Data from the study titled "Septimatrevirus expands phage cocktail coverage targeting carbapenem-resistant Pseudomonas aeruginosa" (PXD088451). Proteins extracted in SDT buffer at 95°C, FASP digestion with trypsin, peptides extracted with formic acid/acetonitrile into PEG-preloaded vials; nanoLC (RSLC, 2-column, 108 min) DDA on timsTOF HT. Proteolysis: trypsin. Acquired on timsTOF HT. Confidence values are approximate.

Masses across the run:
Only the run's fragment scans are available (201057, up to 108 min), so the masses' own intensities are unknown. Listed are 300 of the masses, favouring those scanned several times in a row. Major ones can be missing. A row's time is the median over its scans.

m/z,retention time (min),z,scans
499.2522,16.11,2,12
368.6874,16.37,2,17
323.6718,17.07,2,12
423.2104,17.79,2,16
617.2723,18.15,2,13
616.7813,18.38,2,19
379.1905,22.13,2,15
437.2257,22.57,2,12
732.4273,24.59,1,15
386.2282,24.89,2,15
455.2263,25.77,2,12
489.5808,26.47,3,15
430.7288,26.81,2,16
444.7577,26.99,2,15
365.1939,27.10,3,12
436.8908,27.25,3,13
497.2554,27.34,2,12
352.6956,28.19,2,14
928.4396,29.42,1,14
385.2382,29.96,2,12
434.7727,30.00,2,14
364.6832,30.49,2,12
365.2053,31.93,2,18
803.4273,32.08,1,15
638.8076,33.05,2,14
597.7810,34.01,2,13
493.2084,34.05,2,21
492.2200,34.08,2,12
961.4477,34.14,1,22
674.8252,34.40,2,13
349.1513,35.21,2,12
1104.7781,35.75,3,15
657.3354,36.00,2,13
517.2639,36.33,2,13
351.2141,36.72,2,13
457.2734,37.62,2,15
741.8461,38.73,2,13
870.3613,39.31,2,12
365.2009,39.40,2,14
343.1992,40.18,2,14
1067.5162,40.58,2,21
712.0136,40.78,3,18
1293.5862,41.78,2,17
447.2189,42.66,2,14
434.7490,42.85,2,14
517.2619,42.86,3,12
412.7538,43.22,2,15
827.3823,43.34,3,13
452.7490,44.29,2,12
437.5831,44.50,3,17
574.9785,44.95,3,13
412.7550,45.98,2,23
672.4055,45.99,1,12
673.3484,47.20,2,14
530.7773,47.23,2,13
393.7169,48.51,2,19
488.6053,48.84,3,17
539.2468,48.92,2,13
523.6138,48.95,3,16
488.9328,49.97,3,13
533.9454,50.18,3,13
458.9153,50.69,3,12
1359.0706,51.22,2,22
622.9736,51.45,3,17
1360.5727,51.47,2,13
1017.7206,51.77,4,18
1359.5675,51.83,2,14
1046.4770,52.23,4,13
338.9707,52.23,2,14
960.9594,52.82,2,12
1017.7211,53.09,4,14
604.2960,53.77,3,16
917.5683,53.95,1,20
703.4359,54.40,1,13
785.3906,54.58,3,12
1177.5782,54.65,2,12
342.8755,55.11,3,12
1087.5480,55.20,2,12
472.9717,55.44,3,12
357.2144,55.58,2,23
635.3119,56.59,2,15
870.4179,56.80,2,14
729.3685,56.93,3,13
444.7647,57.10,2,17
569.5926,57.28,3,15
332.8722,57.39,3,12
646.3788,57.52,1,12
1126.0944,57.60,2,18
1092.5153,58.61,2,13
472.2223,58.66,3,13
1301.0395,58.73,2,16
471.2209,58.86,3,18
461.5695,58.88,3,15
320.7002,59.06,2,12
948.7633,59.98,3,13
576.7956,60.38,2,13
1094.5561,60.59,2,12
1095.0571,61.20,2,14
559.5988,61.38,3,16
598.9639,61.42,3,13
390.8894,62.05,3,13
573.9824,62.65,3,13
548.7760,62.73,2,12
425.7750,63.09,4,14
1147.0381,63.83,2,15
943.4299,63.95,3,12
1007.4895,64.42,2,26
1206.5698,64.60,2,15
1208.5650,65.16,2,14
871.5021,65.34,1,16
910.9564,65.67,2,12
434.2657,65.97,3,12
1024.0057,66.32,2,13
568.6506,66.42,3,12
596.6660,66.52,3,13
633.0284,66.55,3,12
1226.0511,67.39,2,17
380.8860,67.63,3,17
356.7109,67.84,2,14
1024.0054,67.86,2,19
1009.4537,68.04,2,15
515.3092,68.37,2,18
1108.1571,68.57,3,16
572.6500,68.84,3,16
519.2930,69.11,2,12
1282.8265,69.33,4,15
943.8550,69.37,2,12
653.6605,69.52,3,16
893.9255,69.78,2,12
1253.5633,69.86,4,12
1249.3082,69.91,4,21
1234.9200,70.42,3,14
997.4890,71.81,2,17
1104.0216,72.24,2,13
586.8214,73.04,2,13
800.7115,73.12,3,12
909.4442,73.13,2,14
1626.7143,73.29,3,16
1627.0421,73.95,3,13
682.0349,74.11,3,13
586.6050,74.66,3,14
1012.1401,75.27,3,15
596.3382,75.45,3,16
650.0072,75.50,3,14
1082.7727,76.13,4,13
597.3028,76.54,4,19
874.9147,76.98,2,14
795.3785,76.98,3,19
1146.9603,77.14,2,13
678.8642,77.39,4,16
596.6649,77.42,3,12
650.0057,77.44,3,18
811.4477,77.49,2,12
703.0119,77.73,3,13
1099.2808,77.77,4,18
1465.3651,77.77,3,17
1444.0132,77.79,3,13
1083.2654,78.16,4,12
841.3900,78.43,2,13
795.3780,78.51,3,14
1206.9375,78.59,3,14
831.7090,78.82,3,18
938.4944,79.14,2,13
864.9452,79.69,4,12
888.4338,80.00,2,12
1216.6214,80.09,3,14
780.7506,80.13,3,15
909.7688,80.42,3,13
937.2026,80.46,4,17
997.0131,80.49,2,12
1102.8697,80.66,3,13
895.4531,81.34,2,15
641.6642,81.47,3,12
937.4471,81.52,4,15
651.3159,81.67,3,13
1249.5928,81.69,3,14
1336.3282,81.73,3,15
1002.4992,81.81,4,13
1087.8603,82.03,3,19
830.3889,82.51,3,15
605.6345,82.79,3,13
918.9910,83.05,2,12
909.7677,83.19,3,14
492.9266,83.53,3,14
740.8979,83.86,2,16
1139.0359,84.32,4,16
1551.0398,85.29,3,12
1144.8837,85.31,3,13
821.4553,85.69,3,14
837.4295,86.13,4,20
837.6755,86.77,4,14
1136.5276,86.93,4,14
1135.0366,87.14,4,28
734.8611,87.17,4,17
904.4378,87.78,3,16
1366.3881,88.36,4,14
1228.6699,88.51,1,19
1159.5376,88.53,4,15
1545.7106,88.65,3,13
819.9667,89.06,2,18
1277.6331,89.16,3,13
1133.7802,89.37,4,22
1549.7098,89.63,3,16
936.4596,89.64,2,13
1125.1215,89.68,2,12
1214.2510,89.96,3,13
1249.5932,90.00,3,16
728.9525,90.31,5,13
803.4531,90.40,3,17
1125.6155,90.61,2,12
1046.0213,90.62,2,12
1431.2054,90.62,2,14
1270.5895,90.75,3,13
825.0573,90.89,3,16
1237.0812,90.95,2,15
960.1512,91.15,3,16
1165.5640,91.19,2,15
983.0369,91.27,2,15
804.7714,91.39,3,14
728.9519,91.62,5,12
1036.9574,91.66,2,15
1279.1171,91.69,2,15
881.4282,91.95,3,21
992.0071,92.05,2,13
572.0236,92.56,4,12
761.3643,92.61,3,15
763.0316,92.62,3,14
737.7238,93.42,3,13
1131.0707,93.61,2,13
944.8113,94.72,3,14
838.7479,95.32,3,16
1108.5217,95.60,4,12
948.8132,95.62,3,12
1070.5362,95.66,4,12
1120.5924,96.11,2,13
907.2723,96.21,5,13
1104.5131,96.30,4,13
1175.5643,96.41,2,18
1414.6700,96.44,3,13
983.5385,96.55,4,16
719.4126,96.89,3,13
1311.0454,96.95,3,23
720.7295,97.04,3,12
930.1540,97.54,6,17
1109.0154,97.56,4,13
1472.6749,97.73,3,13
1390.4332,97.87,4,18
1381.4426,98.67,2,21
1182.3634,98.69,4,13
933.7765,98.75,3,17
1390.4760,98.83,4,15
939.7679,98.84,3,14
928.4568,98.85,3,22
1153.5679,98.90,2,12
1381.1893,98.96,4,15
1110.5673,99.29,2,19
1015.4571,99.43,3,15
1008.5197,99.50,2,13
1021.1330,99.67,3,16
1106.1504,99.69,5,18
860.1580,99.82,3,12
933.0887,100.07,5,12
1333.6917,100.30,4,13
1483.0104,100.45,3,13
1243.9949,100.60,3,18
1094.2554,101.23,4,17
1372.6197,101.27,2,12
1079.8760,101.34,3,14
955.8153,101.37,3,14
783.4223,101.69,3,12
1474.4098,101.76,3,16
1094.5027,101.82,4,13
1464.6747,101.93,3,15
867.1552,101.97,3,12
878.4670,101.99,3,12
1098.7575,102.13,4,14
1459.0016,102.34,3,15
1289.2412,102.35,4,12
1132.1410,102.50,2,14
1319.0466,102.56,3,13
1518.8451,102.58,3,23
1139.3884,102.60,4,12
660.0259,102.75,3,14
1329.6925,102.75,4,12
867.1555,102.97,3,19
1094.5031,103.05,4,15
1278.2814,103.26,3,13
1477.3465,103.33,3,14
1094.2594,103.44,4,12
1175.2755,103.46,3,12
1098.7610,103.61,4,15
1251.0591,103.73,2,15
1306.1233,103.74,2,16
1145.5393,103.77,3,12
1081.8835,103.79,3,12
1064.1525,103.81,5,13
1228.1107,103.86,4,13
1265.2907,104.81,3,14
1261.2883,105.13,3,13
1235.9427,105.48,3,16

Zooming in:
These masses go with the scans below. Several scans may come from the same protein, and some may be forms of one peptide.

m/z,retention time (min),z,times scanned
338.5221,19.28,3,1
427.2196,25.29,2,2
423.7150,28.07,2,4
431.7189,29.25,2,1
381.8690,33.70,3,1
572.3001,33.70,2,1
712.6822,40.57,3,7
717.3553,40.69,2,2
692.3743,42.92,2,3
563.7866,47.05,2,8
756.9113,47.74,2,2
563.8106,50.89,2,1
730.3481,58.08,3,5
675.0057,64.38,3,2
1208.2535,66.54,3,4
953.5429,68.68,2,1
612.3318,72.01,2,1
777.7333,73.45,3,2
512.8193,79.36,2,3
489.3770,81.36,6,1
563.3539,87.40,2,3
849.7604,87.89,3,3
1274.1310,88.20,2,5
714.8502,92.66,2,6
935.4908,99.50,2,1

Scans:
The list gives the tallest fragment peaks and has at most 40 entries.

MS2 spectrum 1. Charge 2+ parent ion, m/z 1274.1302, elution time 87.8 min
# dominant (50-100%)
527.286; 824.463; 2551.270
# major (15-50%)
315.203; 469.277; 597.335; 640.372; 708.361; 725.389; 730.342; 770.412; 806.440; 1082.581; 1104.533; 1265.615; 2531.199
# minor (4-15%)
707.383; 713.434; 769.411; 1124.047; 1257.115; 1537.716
Ion assignments: 315.203 = y3; 469.277 = b4; 527.286 = y5; 597.335 = b5; 640.372 = y6; 707.383 = b6-H2O; 708.361 = b6-NH3; 725.389 = b6; 769.411 = y7; 824.463 = b7; 1265.615 = prec-NH3²⁺; 1537.716 = y14
Suggested sequence: LNLQQQVWANYSEGFELPDPAK
Probability correct: 90%

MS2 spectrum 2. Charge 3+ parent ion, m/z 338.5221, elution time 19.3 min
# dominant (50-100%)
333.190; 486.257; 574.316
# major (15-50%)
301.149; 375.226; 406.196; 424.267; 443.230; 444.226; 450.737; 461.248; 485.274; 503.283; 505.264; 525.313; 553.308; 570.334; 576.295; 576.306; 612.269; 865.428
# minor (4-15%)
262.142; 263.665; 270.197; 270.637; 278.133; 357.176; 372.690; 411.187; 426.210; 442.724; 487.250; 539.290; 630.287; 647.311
Ion assignments: -
Suggested sequence: not identified

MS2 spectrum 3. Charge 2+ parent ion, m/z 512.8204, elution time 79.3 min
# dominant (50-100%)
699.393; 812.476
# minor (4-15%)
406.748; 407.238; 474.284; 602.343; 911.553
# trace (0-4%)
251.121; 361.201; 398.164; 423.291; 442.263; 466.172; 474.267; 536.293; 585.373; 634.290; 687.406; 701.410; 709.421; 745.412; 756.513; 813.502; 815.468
Ion assignments: 361.201 = y2; 406.748 = y6²⁺; 423.291 = b4; 474.284 = y3; 602.343 = y4; 699.393 = y5; 812.476 = y6; 911.553 = y7
Suggested sequence: IVLPQIWR
Probability correct: 99%

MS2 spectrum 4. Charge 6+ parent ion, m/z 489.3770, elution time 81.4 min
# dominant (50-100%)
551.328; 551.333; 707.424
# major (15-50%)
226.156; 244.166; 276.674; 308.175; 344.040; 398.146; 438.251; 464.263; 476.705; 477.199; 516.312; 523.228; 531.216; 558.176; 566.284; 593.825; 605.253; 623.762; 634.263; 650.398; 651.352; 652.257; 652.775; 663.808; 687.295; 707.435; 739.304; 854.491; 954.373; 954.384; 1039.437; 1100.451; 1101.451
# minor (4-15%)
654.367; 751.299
Ion assignments: -
Suggested sequence: unidentified

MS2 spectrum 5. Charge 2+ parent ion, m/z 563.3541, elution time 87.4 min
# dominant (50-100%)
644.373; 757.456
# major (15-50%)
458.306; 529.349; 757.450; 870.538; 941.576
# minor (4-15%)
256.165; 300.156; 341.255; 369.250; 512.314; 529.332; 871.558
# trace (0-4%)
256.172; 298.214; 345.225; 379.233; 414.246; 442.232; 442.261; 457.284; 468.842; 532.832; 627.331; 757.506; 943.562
Ion assignments: 256.165 = b3; 298.214 = int LAL; 300.156 = int IDA; 341.255 = a4; 345.225 = y3; 369.250 = b4; 379.233 = y7²⁺; 458.306 = y4; 512.314 = y5-NH3; 529.349 = y5; 644.373 = y6; 757.456 = y7; 870.538 = y8; 941.576 = y9
Suggested sequence: ALALIDALVAR
Probability correct: 99%

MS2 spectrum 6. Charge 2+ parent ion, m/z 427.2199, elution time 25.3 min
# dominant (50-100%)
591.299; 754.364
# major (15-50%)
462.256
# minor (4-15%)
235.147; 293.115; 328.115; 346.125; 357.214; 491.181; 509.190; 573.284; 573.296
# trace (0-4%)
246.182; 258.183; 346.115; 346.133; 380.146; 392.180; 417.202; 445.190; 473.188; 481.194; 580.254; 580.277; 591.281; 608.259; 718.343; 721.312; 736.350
Ion assignments: 235.147 = a2; 246.182 = y2; 293.115 = int YE; 328.115 = int ESE-H2O; 346.125 = int ESE; 357.214 = y3-H2O; 380.146 = int YES; 392.180 = b3; 445.190 = int ESEV; 462.256 = y4; 509.190 = int YESE; 573.284 = y5-H2O; 591.299 = y5; 608.259 = b5; 736.350 = y6-H2O; 754.364 = y6
Suggested sequence: VYESEVK
Probability correct: 98%

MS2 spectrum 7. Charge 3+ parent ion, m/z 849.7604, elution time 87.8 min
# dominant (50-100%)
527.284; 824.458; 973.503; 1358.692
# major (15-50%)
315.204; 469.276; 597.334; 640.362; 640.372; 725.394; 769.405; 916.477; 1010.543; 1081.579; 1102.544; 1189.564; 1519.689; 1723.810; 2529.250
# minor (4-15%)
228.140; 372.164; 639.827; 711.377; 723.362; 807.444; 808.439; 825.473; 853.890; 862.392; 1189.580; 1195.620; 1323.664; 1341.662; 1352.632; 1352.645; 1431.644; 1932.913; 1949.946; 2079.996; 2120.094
The same neutral mass as scan 1, at another charge and at about the same time. Recurring here: scan 1's b4, b5, b6, b7, y3, y5, y6 and y7.
Ion assignments: 315.204 = y3; 372.164 = int WAN; 469.276 = b4; 527.284 = y5; 597.334 = b5; 640.362 = y6; 725.394 = b6; 769.405 = y7; 807.444 = b7-NH3; 824.458 = b7; 853.890 = y15-NH3²⁺; 862.392 = y15²⁺; 916.477 = y8; 973.503 = y9; 1010.543 = b8; 1081.579 = b9; 1102.544 = y10; 1189.580 = y11; 1195.620 = b10; 1341.662 = b11-NH3; 1352.632 = y12; 1358.692 = b11; 1519.689 = y14-H2O; 1723.810 = y15; 1932.913 = y17-H2O
Suggested sequence: LNLQQQVWANYSEGFELPDPAK
Probability correct: 99%

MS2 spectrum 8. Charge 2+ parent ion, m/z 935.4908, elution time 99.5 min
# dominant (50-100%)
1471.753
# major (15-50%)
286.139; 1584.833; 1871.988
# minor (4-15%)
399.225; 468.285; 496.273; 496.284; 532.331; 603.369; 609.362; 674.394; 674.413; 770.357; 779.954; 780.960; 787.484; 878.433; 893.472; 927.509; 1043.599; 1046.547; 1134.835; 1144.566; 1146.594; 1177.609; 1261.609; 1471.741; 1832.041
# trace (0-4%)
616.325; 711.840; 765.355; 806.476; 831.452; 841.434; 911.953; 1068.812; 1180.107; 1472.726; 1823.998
Ion assignments: 286.139 = b3; 399.225 = b4; 468.285 = a5; 496.273 = b5; 532.331 = y4; 603.369 = y5; 609.362 = b6; 674.394 = y6; 787.484 = y7; 1146.594 = y10; 1261.609 = y11; 1471.741 = y13; 1584.833 = y14
Suggested sequence: GVELPLDDDELAAMLIR
Probability correct: 99%
Source protein: Virion structural protein (S3_014, A0A3Q8L7R8, Pseudomonas phage vB_PaeS_SCUT-S3)

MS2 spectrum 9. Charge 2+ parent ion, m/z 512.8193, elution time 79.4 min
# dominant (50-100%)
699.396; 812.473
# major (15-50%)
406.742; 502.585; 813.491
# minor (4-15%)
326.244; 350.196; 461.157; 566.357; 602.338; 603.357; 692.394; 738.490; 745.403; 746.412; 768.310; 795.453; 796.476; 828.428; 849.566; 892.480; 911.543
Same precursor as scan 3 and at about the same time. Shared peaks include scan 3's y4, y5, y6, y6²⁺ and y7.
Ion assignments: 326.244 = b3; 350.196 = y5²⁺; 406.742 = y6²⁺; 602.338 = y4; 699.396 = y5; 795.453 = y6-NH3; 812.473 = y6; 911.543 = y7
Suggested sequence: IVLPQIWR
Probability correct: 98%

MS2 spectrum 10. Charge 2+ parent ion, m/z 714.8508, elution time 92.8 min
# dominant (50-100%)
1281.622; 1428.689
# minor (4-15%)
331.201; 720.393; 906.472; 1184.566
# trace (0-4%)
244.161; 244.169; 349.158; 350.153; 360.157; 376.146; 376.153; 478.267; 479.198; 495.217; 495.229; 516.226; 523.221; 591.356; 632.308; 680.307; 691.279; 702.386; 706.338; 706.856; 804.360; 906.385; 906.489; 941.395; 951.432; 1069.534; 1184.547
Ion assignments: 244.169 = y2; 331.201 = y3; 350.153 = int YW; 360.157 = b3; 376.153 = int PDY; 478.267 = y4; 495.229 = a4; 523.221 = b4; 591.356 = y5; 632.308 = y10-H2O²⁺; 691.279 = b5-H2O; 702.386 = y6-H2O; 706.338 = prec-NH3²⁺; 720.393 = y6; 804.360 = int PDYWEL; 906.472 = y7; 951.432 = b7; 1069.534 = y8; 1184.566 = y9; 1281.622 = y10; 1428.689 = prec
Suggested sequence: FPDYWELFSPK
Probability correct: 99%

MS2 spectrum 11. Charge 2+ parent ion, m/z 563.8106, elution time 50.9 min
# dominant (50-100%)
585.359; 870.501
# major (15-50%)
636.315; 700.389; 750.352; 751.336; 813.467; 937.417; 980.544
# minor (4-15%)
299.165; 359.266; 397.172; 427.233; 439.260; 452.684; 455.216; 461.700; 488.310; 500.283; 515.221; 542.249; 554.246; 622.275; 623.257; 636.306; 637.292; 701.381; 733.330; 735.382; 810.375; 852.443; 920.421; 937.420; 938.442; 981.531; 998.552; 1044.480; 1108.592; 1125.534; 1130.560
Ion assignments: 359.266 = y3; 427.233 = b5; 455.216 = int LDPE; 488.310 = y4; 542.249 = b6; 585.359 = y5; 622.275 = b7-NH3; 700.389 = y6; 750.352 = b8-H2O; 751.336 = b8-NH3; 813.467 = y7; 870.501 = y8; 980.544 = y9-H2O; 981.531 = y9-NH3; 998.552 = y9
Suggested sequence: GAQGLDPELVK
Probability correct: 99%

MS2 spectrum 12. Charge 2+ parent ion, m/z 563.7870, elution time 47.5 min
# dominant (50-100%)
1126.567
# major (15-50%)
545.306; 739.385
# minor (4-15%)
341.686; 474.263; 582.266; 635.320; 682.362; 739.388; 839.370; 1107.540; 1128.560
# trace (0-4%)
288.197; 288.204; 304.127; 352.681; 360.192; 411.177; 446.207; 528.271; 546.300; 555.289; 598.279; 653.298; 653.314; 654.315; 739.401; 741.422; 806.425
Ion assignments: 288.204 = y2; 341.686 = y6²⁺; 360.192 = a3; 411.177 = b8-H2O²⁺; 474.263 = y4; 528.271 = y5-NH3; 545.306 = y5; 582.266 = b5; 653.298 = b6; 682.362 = y6; 739.385 = y7; 839.370 = b8; 1126.567 = prec
Suggested sequence: (pyro)-QYIGHAGELR
Probability correct: 99%

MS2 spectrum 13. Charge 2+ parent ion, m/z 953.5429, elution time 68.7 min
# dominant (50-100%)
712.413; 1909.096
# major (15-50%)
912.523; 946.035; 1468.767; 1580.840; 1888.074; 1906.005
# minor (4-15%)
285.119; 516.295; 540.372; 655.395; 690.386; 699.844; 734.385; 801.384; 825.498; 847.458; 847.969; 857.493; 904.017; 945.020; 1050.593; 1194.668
Ion assignments: 516.295 = y4; 540.372 = b5; 655.395 = b6; 712.413 = y6; 734.385 = y13²⁺; 825.498 = y7; 847.458 = y15²⁺; 857.493 = b8; 904.017 = y16²⁺; 912.523 = y8; 945.020 = prec-NH3²⁺; 1194.668 = b11; 1580.840 = y14
Suggested sequence: VLLLTDTTHSIPVQVNR
Probability correct: 99%

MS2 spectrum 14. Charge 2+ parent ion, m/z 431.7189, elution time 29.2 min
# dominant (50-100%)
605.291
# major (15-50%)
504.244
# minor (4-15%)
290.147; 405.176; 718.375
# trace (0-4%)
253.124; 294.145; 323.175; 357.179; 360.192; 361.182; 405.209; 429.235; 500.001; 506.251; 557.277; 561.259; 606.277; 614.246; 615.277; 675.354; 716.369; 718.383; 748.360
Ion assignments: 290.147 = y2; 294.145 = y5-H2O²⁺; 405.176 = y3; 429.235 = int ITVD; 504.244 = y4; 605.291 = y5; 718.375 = y6
Suggested sequence: GSITVDDR
Probability correct: 99%

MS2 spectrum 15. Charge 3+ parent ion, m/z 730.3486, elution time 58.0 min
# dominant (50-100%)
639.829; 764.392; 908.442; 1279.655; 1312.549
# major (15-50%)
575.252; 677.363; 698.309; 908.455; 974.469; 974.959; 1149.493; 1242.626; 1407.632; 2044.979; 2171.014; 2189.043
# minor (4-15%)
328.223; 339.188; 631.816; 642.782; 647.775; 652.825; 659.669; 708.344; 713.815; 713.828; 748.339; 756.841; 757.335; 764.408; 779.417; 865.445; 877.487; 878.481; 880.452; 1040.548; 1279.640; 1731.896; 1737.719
Ion assignments: 339.188 = y5²⁺; 575.252 = b14²⁺; 647.775 = b15-H2O²⁺; 677.363 = y5; 748.339 = b17-NH3²⁺; 756.841 = b17²⁺; 764.392 = y6; 877.487 = y7; 974.469 = y19²⁺; 1040.548 = y8; 1149.493 = b14; 1312.549 = b15; 1407.632 = b16-H2O; 2044.979 = y20; 2189.043 = prec
Suggested sequence: SGPPGSGHGAN(deam)GTAYLSPELYR
Probability correct: 75%

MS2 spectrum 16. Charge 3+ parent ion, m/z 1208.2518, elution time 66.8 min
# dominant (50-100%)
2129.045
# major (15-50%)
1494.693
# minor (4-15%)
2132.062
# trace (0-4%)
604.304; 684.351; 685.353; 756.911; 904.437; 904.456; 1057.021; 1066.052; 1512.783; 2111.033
Ion assignments: -
Suggested sequence: unassigned

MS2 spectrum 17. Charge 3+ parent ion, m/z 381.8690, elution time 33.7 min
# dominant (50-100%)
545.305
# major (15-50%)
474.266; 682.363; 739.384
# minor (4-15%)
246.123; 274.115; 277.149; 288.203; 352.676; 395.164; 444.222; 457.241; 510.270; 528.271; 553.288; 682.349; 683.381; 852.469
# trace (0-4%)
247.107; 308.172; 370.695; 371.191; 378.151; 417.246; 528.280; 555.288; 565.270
Relative to scan 12, this peptide measures about 17.03 Da heavier. Recurring here: that scan's y2, y4, y5, y6 and y7.
Ion assignments: 274.115 = b2-H2O; 288.203 = y2; 308.172 = int IGH; 371.191 = int AGEL; 417.246 = y3; 444.222 = b4-H2O; 457.241 = y4-NH3; 474.266 = y4; 528.280 = y5-NH3; 545.305 = y5; 682.363 = y6; 739.384 = y7; 852.469 = y8
Suggested sequence: QYIGHAGELR
Probability correct: 99%

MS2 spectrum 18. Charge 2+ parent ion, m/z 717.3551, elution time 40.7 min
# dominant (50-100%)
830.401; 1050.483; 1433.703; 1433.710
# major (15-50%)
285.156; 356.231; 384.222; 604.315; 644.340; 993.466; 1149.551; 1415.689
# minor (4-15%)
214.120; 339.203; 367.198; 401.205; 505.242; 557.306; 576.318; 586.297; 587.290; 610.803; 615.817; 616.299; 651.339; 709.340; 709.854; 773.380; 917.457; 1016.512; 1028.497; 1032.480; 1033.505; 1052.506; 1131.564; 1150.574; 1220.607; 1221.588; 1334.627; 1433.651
Ion assignments: 214.120 = b2; 285.156 = b3; 356.231 = a4; 367.198 = b4-NH3; 384.222 = b4; 401.205 = y4; 557.306 = y5; 576.318 = a6; 586.297 = b6-H2O; 587.290 = b6-NH3; 604.315 = b6; 610.803 = y12²⁺; 644.340 = y6; 773.380 = y7; 830.401 = y8; 993.466 = y9; 1032.480 = y10-H2O; 1033.505 = b10; 1050.483 = y10; 1131.564 = y11-H2O; 1149.551 = y11; 1220.607 = y12; 1334.627 = y13; 1433.703 = prec
Suggested sequence: VNAVGYGESRPVAD
Probability correct: 99%

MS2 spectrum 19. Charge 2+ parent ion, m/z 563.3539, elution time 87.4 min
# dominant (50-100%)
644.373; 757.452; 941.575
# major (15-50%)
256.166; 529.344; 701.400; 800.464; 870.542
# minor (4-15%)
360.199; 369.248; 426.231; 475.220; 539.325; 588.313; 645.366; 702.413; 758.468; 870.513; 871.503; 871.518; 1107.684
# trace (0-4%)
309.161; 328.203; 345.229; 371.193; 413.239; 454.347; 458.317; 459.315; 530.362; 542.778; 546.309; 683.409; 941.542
The same precursor as scan 5 and at about the same time. Shared peaks include scan 5's b4, y3, y4, y5, y6, y7, y8 and y9.
Ion assignments: 256.166 = b3; 328.203 = y3-NH3; 345.229 = y3; 369.248 = b4; 413.239 = int ALID; 458.317 = y4; 529.344 = y5; 644.373 = y6; 757.452 = y7; 870.542 = y8; 941.575 = y9
Suggested sequence: ALALIDALVAR
Probability correct: 99%

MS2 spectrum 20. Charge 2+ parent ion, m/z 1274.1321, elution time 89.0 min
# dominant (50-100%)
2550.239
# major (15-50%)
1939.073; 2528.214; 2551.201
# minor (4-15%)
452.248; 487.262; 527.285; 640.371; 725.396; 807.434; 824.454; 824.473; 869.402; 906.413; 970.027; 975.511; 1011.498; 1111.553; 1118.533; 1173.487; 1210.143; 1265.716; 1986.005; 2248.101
The same precursor as scan 1. Shared peaks include that scan's b6, b7, y5 and y6.
Ion assignments: 452.248 = b4-NH3; 527.285 = y5; 640.371 = y6; 725.396 = b6; 807.434 = b7-NH3; 824.454 = b7
Suggested sequence: LNLQQQVWANYSEGFELPDPAK
Probability correct: 60%

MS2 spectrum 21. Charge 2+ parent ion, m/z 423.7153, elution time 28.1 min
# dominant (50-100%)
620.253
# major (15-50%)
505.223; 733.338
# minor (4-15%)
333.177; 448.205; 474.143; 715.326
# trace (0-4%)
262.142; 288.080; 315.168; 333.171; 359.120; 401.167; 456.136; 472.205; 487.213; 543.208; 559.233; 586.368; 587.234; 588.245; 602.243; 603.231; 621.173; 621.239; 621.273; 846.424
Ion assignments: 262.142 = y2; 315.168 = y3-H2O; 333.177 = y3; 359.120 = int DGDA; 401.167 = int LDGD; 448.205 = y4; 487.213 = y5-H2O; 505.223 = y5; 602.243 = y6-H2O; 603.231 = y6-NH3; 620.253 = y6; 715.326 = y7-H2O; 733.338 = y7; 846.424 = prec
Suggested sequence: LLDGDADK
Probability correct: 99%

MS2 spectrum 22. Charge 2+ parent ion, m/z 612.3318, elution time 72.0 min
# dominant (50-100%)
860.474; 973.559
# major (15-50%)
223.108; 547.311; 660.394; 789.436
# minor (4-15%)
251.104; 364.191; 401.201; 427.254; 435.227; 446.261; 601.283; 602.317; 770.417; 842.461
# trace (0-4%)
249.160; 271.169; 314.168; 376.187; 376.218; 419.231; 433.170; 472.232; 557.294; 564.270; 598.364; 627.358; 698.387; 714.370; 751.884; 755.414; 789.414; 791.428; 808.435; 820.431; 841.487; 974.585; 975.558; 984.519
Ion assignments: 223.108 = a2; 251.104 = b2; 364.191 = b3; 401.201 = int EITG; 427.254 = int LAEI; 435.227 = b4; 446.261 = y4; 547.311 = y5; 564.270 = b5; 660.394 = y6; 789.436 = y7; 842.461 = y8-H2O; 860.474 = y8; 973.559 = y9
Suggested sequence: SYLAEITGELK
Probability correct: 99%

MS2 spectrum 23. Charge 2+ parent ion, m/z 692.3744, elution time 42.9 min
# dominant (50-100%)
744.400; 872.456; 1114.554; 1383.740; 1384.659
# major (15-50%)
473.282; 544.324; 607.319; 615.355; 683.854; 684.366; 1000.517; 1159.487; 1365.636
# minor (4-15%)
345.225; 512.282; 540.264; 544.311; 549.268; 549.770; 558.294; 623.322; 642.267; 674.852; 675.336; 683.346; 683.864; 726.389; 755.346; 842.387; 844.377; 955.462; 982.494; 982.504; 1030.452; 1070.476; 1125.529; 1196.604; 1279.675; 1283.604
Ion assignments: 345.225 = y3; 473.282 = y4; 512.282 = b5; 544.324 = y5; 549.268 = y10-NH3²⁺; 549.770 = y10-NH3²⁺ 13C; 607.319 = y11²⁺; 615.355 = y6; 623.322 = b6-NH3; 683.854 = prec-NH3²⁺; 726.389 = y7-H2O; 744.400 = y7; 872.456 = y8; 982.504 = y9-H2O; 1000.517 = y9; 1114.554 = y10; 1196.604 = y11-NH3; 1383.740 = prec
Suggested sequence: GLVNQQEAAQAVR
Probability correct: 99%

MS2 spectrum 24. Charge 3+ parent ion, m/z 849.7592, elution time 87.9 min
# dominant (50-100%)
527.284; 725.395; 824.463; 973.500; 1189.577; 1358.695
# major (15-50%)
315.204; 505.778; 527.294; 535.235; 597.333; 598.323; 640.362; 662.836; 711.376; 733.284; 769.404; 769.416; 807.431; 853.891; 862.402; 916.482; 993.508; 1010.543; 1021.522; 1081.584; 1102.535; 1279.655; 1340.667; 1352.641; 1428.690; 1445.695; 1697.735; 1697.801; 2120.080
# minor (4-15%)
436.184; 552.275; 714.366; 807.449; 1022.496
Same precursor as scan 7 and at about the same time. Recurring here: scan 7's y6, y7, y8, y9, y10, y11, y12 and y15²⁺.
Ion assignments: 315.204 = y3; 436.184 = int ANYS; 527.284 = y5; 597.333 = b5; 640.362 = y6; 725.395 = b6; 769.404 = y7; 807.431 = b7-NH3; 824.463 = b7; 853.891 = y15-NH3²⁺; 862.402 = y15²⁺; 916.482 = y8; 973.500 = y9; 993.508 = b8-NH3; 1010.543 = b8; 1081.584 = b9; 1102.535 = y10; 1189.577 = y11; 1340.667 = b11-H2O; 1352.641 = y12; 1358.695 = b11; 1428.690 = b12-NH3
Suggested sequence: LNLQQQVWANYSEGFELPDPAK
Probability correct: 99%

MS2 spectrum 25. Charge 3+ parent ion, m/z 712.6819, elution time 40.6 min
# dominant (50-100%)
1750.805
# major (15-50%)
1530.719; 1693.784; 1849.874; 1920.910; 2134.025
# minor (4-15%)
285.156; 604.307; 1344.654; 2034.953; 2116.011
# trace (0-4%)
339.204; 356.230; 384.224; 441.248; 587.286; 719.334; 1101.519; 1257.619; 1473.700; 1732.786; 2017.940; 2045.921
Ion assignments: -
Suggested sequence: unassigned

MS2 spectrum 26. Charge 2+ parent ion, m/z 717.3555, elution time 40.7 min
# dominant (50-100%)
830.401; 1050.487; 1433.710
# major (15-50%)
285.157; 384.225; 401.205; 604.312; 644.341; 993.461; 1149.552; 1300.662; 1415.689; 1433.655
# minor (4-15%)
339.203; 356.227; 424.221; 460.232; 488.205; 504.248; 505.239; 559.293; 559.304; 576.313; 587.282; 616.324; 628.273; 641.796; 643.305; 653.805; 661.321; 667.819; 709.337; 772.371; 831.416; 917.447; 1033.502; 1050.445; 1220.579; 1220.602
Same precursor as scan 18 and at about the same time. Shared peaks include that scan's b6, b10, y4, y6, y8, y9, y10 and y11.
Ion assignments: 285.157 = b3; 356.227 = a4; 384.225 = b4; 401.205 = y4; 424.221 = b5-NH3; 576.313 = a6; 587.282 = b6-NH3; 604.312 = b6; 644.341 = y6; 661.321 = b7; 667.819 = y13²⁺; 772.371 = b8-H2O; 830.401 = y8; 993.461 = y9; 1033.502 = b10; 1050.487 = y10; 1149.552 = y11; 1220.579 = y12; 1300.662 = b13; 1433.710 = prec
Suggested sequence: VNAVGYGESRPVAD
Probability correct: 99%

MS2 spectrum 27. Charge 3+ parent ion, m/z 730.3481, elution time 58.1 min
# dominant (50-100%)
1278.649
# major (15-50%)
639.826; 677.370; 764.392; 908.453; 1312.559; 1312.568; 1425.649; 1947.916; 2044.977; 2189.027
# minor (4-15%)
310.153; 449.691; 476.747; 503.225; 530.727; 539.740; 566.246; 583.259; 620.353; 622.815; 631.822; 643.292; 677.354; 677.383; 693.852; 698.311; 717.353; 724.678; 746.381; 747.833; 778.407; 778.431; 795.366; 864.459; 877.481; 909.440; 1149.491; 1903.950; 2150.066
Ion assignments: 530.727 = b13-H2O²⁺; 539.740 = b13²⁺; 566.246 = b14-H2O²⁺; 677.354 = y5; 724.678 = prec-NH3³⁺; 746.381 = y6-H2O; 747.833 = b17-H2O²⁺; 764.392 = y6; 877.481 = y7; 1149.491 = b14; 1312.559 = b15; 1425.649 = b16; 1947.916 = y19; 2044.977 = y20; 2189.027 = prec
Suggested sequence: SGPPGSGHGAN(deam)GTAYLSPELYR
Probability correct: 75%

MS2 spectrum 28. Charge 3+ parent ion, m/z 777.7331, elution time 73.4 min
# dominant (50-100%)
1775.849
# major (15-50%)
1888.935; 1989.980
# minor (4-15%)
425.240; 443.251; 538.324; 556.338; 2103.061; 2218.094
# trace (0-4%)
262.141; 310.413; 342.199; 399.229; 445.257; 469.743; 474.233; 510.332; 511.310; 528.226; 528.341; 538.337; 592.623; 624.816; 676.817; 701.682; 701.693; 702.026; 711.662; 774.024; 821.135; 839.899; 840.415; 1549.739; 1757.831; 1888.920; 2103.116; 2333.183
Ion assignments: 262.141 = y2; 342.199 = b3; 425.240 = b4-H2O; 443.251 = b4; 474.233 = y7²⁺; 528.341 = a5; 538.324 = b5-H2O; 556.338 = b5; 624.816 = y10²⁺; 701.693 = y18³⁺; 702.026 = y18³⁺ 13C; 839.899 = y14²⁺; 1549.739 = y13; 1757.831 = y15-H2O; 1775.849 = y15; 1888.935 = y16; 1989.980 = y17; 2103.061 = y18; 2218.094 = y19
Suggested sequence: LDITLPESVDTSITHK(cam)FDDK
Probability correct: 40%
Alternative assignments: LDITLPESVDTSITH(cam)KFDDK (30%)
The doubt is over which residue is modified.

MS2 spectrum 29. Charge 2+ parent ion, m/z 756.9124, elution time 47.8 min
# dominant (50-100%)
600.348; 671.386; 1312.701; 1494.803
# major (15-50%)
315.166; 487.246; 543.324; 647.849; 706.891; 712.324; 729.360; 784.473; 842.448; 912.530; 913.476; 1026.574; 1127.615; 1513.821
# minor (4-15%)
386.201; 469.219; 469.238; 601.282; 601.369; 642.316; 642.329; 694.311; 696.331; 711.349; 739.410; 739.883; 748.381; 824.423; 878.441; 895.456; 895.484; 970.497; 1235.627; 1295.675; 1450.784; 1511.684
Ion assignments: -
Suggested sequence: none found

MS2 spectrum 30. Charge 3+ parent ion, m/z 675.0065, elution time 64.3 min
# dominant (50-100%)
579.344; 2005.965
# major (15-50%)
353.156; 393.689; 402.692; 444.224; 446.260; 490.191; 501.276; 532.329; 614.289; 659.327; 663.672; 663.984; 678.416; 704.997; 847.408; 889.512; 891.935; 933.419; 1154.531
Ion assignments: 353.156 = b5²⁺; 393.689 = b6-H2O²⁺; 402.692 = b6²⁺; 444.224 = b3; 579.344 = y5; 678.416 = y6; 889.512 = y8; 933.419 = b7
Suggested sequence: KWEC(cam)TVESNPNVATFIK
Probability correct: 90%

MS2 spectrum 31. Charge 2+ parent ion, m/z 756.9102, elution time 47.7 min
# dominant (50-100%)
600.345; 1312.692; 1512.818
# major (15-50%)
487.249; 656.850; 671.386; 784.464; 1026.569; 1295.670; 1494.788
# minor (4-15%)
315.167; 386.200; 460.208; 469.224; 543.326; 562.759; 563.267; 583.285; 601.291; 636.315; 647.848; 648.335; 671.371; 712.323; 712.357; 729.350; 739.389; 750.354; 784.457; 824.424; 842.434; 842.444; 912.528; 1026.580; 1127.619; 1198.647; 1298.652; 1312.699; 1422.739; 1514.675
Ion assignments: -
Suggested sequence: no confident match

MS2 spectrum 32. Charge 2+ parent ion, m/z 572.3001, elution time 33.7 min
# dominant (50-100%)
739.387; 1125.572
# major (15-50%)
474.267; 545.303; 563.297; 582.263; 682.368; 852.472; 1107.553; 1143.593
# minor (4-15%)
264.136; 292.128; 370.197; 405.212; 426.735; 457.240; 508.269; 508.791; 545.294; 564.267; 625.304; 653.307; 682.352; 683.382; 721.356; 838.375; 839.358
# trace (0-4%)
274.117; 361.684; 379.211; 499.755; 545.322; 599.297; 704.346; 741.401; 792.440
Same neutral mass as scan 17, in a different charge state and at about the same time. Shared peaks include scan 17's y4, y5, y6, y7 and y8.
Ion assignments: 264.136 = a2; 274.117 = b2-H2O; 292.128 = b2; 361.684 = y7-NH3²⁺; 370.197 = y7²⁺; 379.211 = int IGHA; 405.212 = b3; 426.735 = y8²⁺; 457.240 = y4-NH3; 474.267 = y4; 499.755 = y9-NH3²⁺; 508.269 = y9²⁺; 545.303 = y5; 563.297 = prec-H2O²⁺; 582.263 = b5-NH3; 599.297 = b5; 653.307 = b6-NH3; 682.368 = y6; 739.387 = y7; 838.375 = b8-H2O; 839.358 = b8-NH3; 852.472 = y8; 1143.593 = prec
Suggested sequence: QYIGHAGELR
Probability correct: 99%

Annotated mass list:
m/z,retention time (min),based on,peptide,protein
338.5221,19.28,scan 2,no label,-
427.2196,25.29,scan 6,VYESEVK,-
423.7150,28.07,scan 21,LLDGDADK,-
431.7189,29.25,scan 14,GSITVDDR,-
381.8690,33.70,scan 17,QYIGHAGELR,-
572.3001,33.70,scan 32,QYIGHAGELR,-
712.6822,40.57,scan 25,no label,-
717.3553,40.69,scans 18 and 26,VNAVGYGESRPVAD,-
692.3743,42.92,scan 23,GLVNQQEAAQAVR,-
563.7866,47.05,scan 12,(pyro)-QYIGHAGELR,-
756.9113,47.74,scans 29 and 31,no label,-
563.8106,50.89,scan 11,GAQGLDPELVK,-
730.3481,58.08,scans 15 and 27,SGPPGSGHGAN(deam)GTAYLSPELYR (uncertain),-
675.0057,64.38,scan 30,KWEC(cam)TVESNPNVATFIK,-
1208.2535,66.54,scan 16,no label,-
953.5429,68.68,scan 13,VLLLTDTTHSIPVQVNR,-
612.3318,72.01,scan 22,SYLAEITGELK,-
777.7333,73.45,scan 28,LDITLPESVDTSITHK(cam)FDDK (only a guess),-
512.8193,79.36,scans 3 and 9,IVLPQIWR,-
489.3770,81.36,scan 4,no label,-
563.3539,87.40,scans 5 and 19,ALALIDALVAR,-
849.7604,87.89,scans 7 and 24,LNLQQQVWANYSEGFELPDPAK,-
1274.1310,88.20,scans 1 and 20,LNLQQQVWANYSEGFELPDPAK,-
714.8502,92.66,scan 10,FPDYWELFSPK,-
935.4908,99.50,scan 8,GVELPLDDDELAAMLIR,Virion structural protein (A0A3Q8L7R8)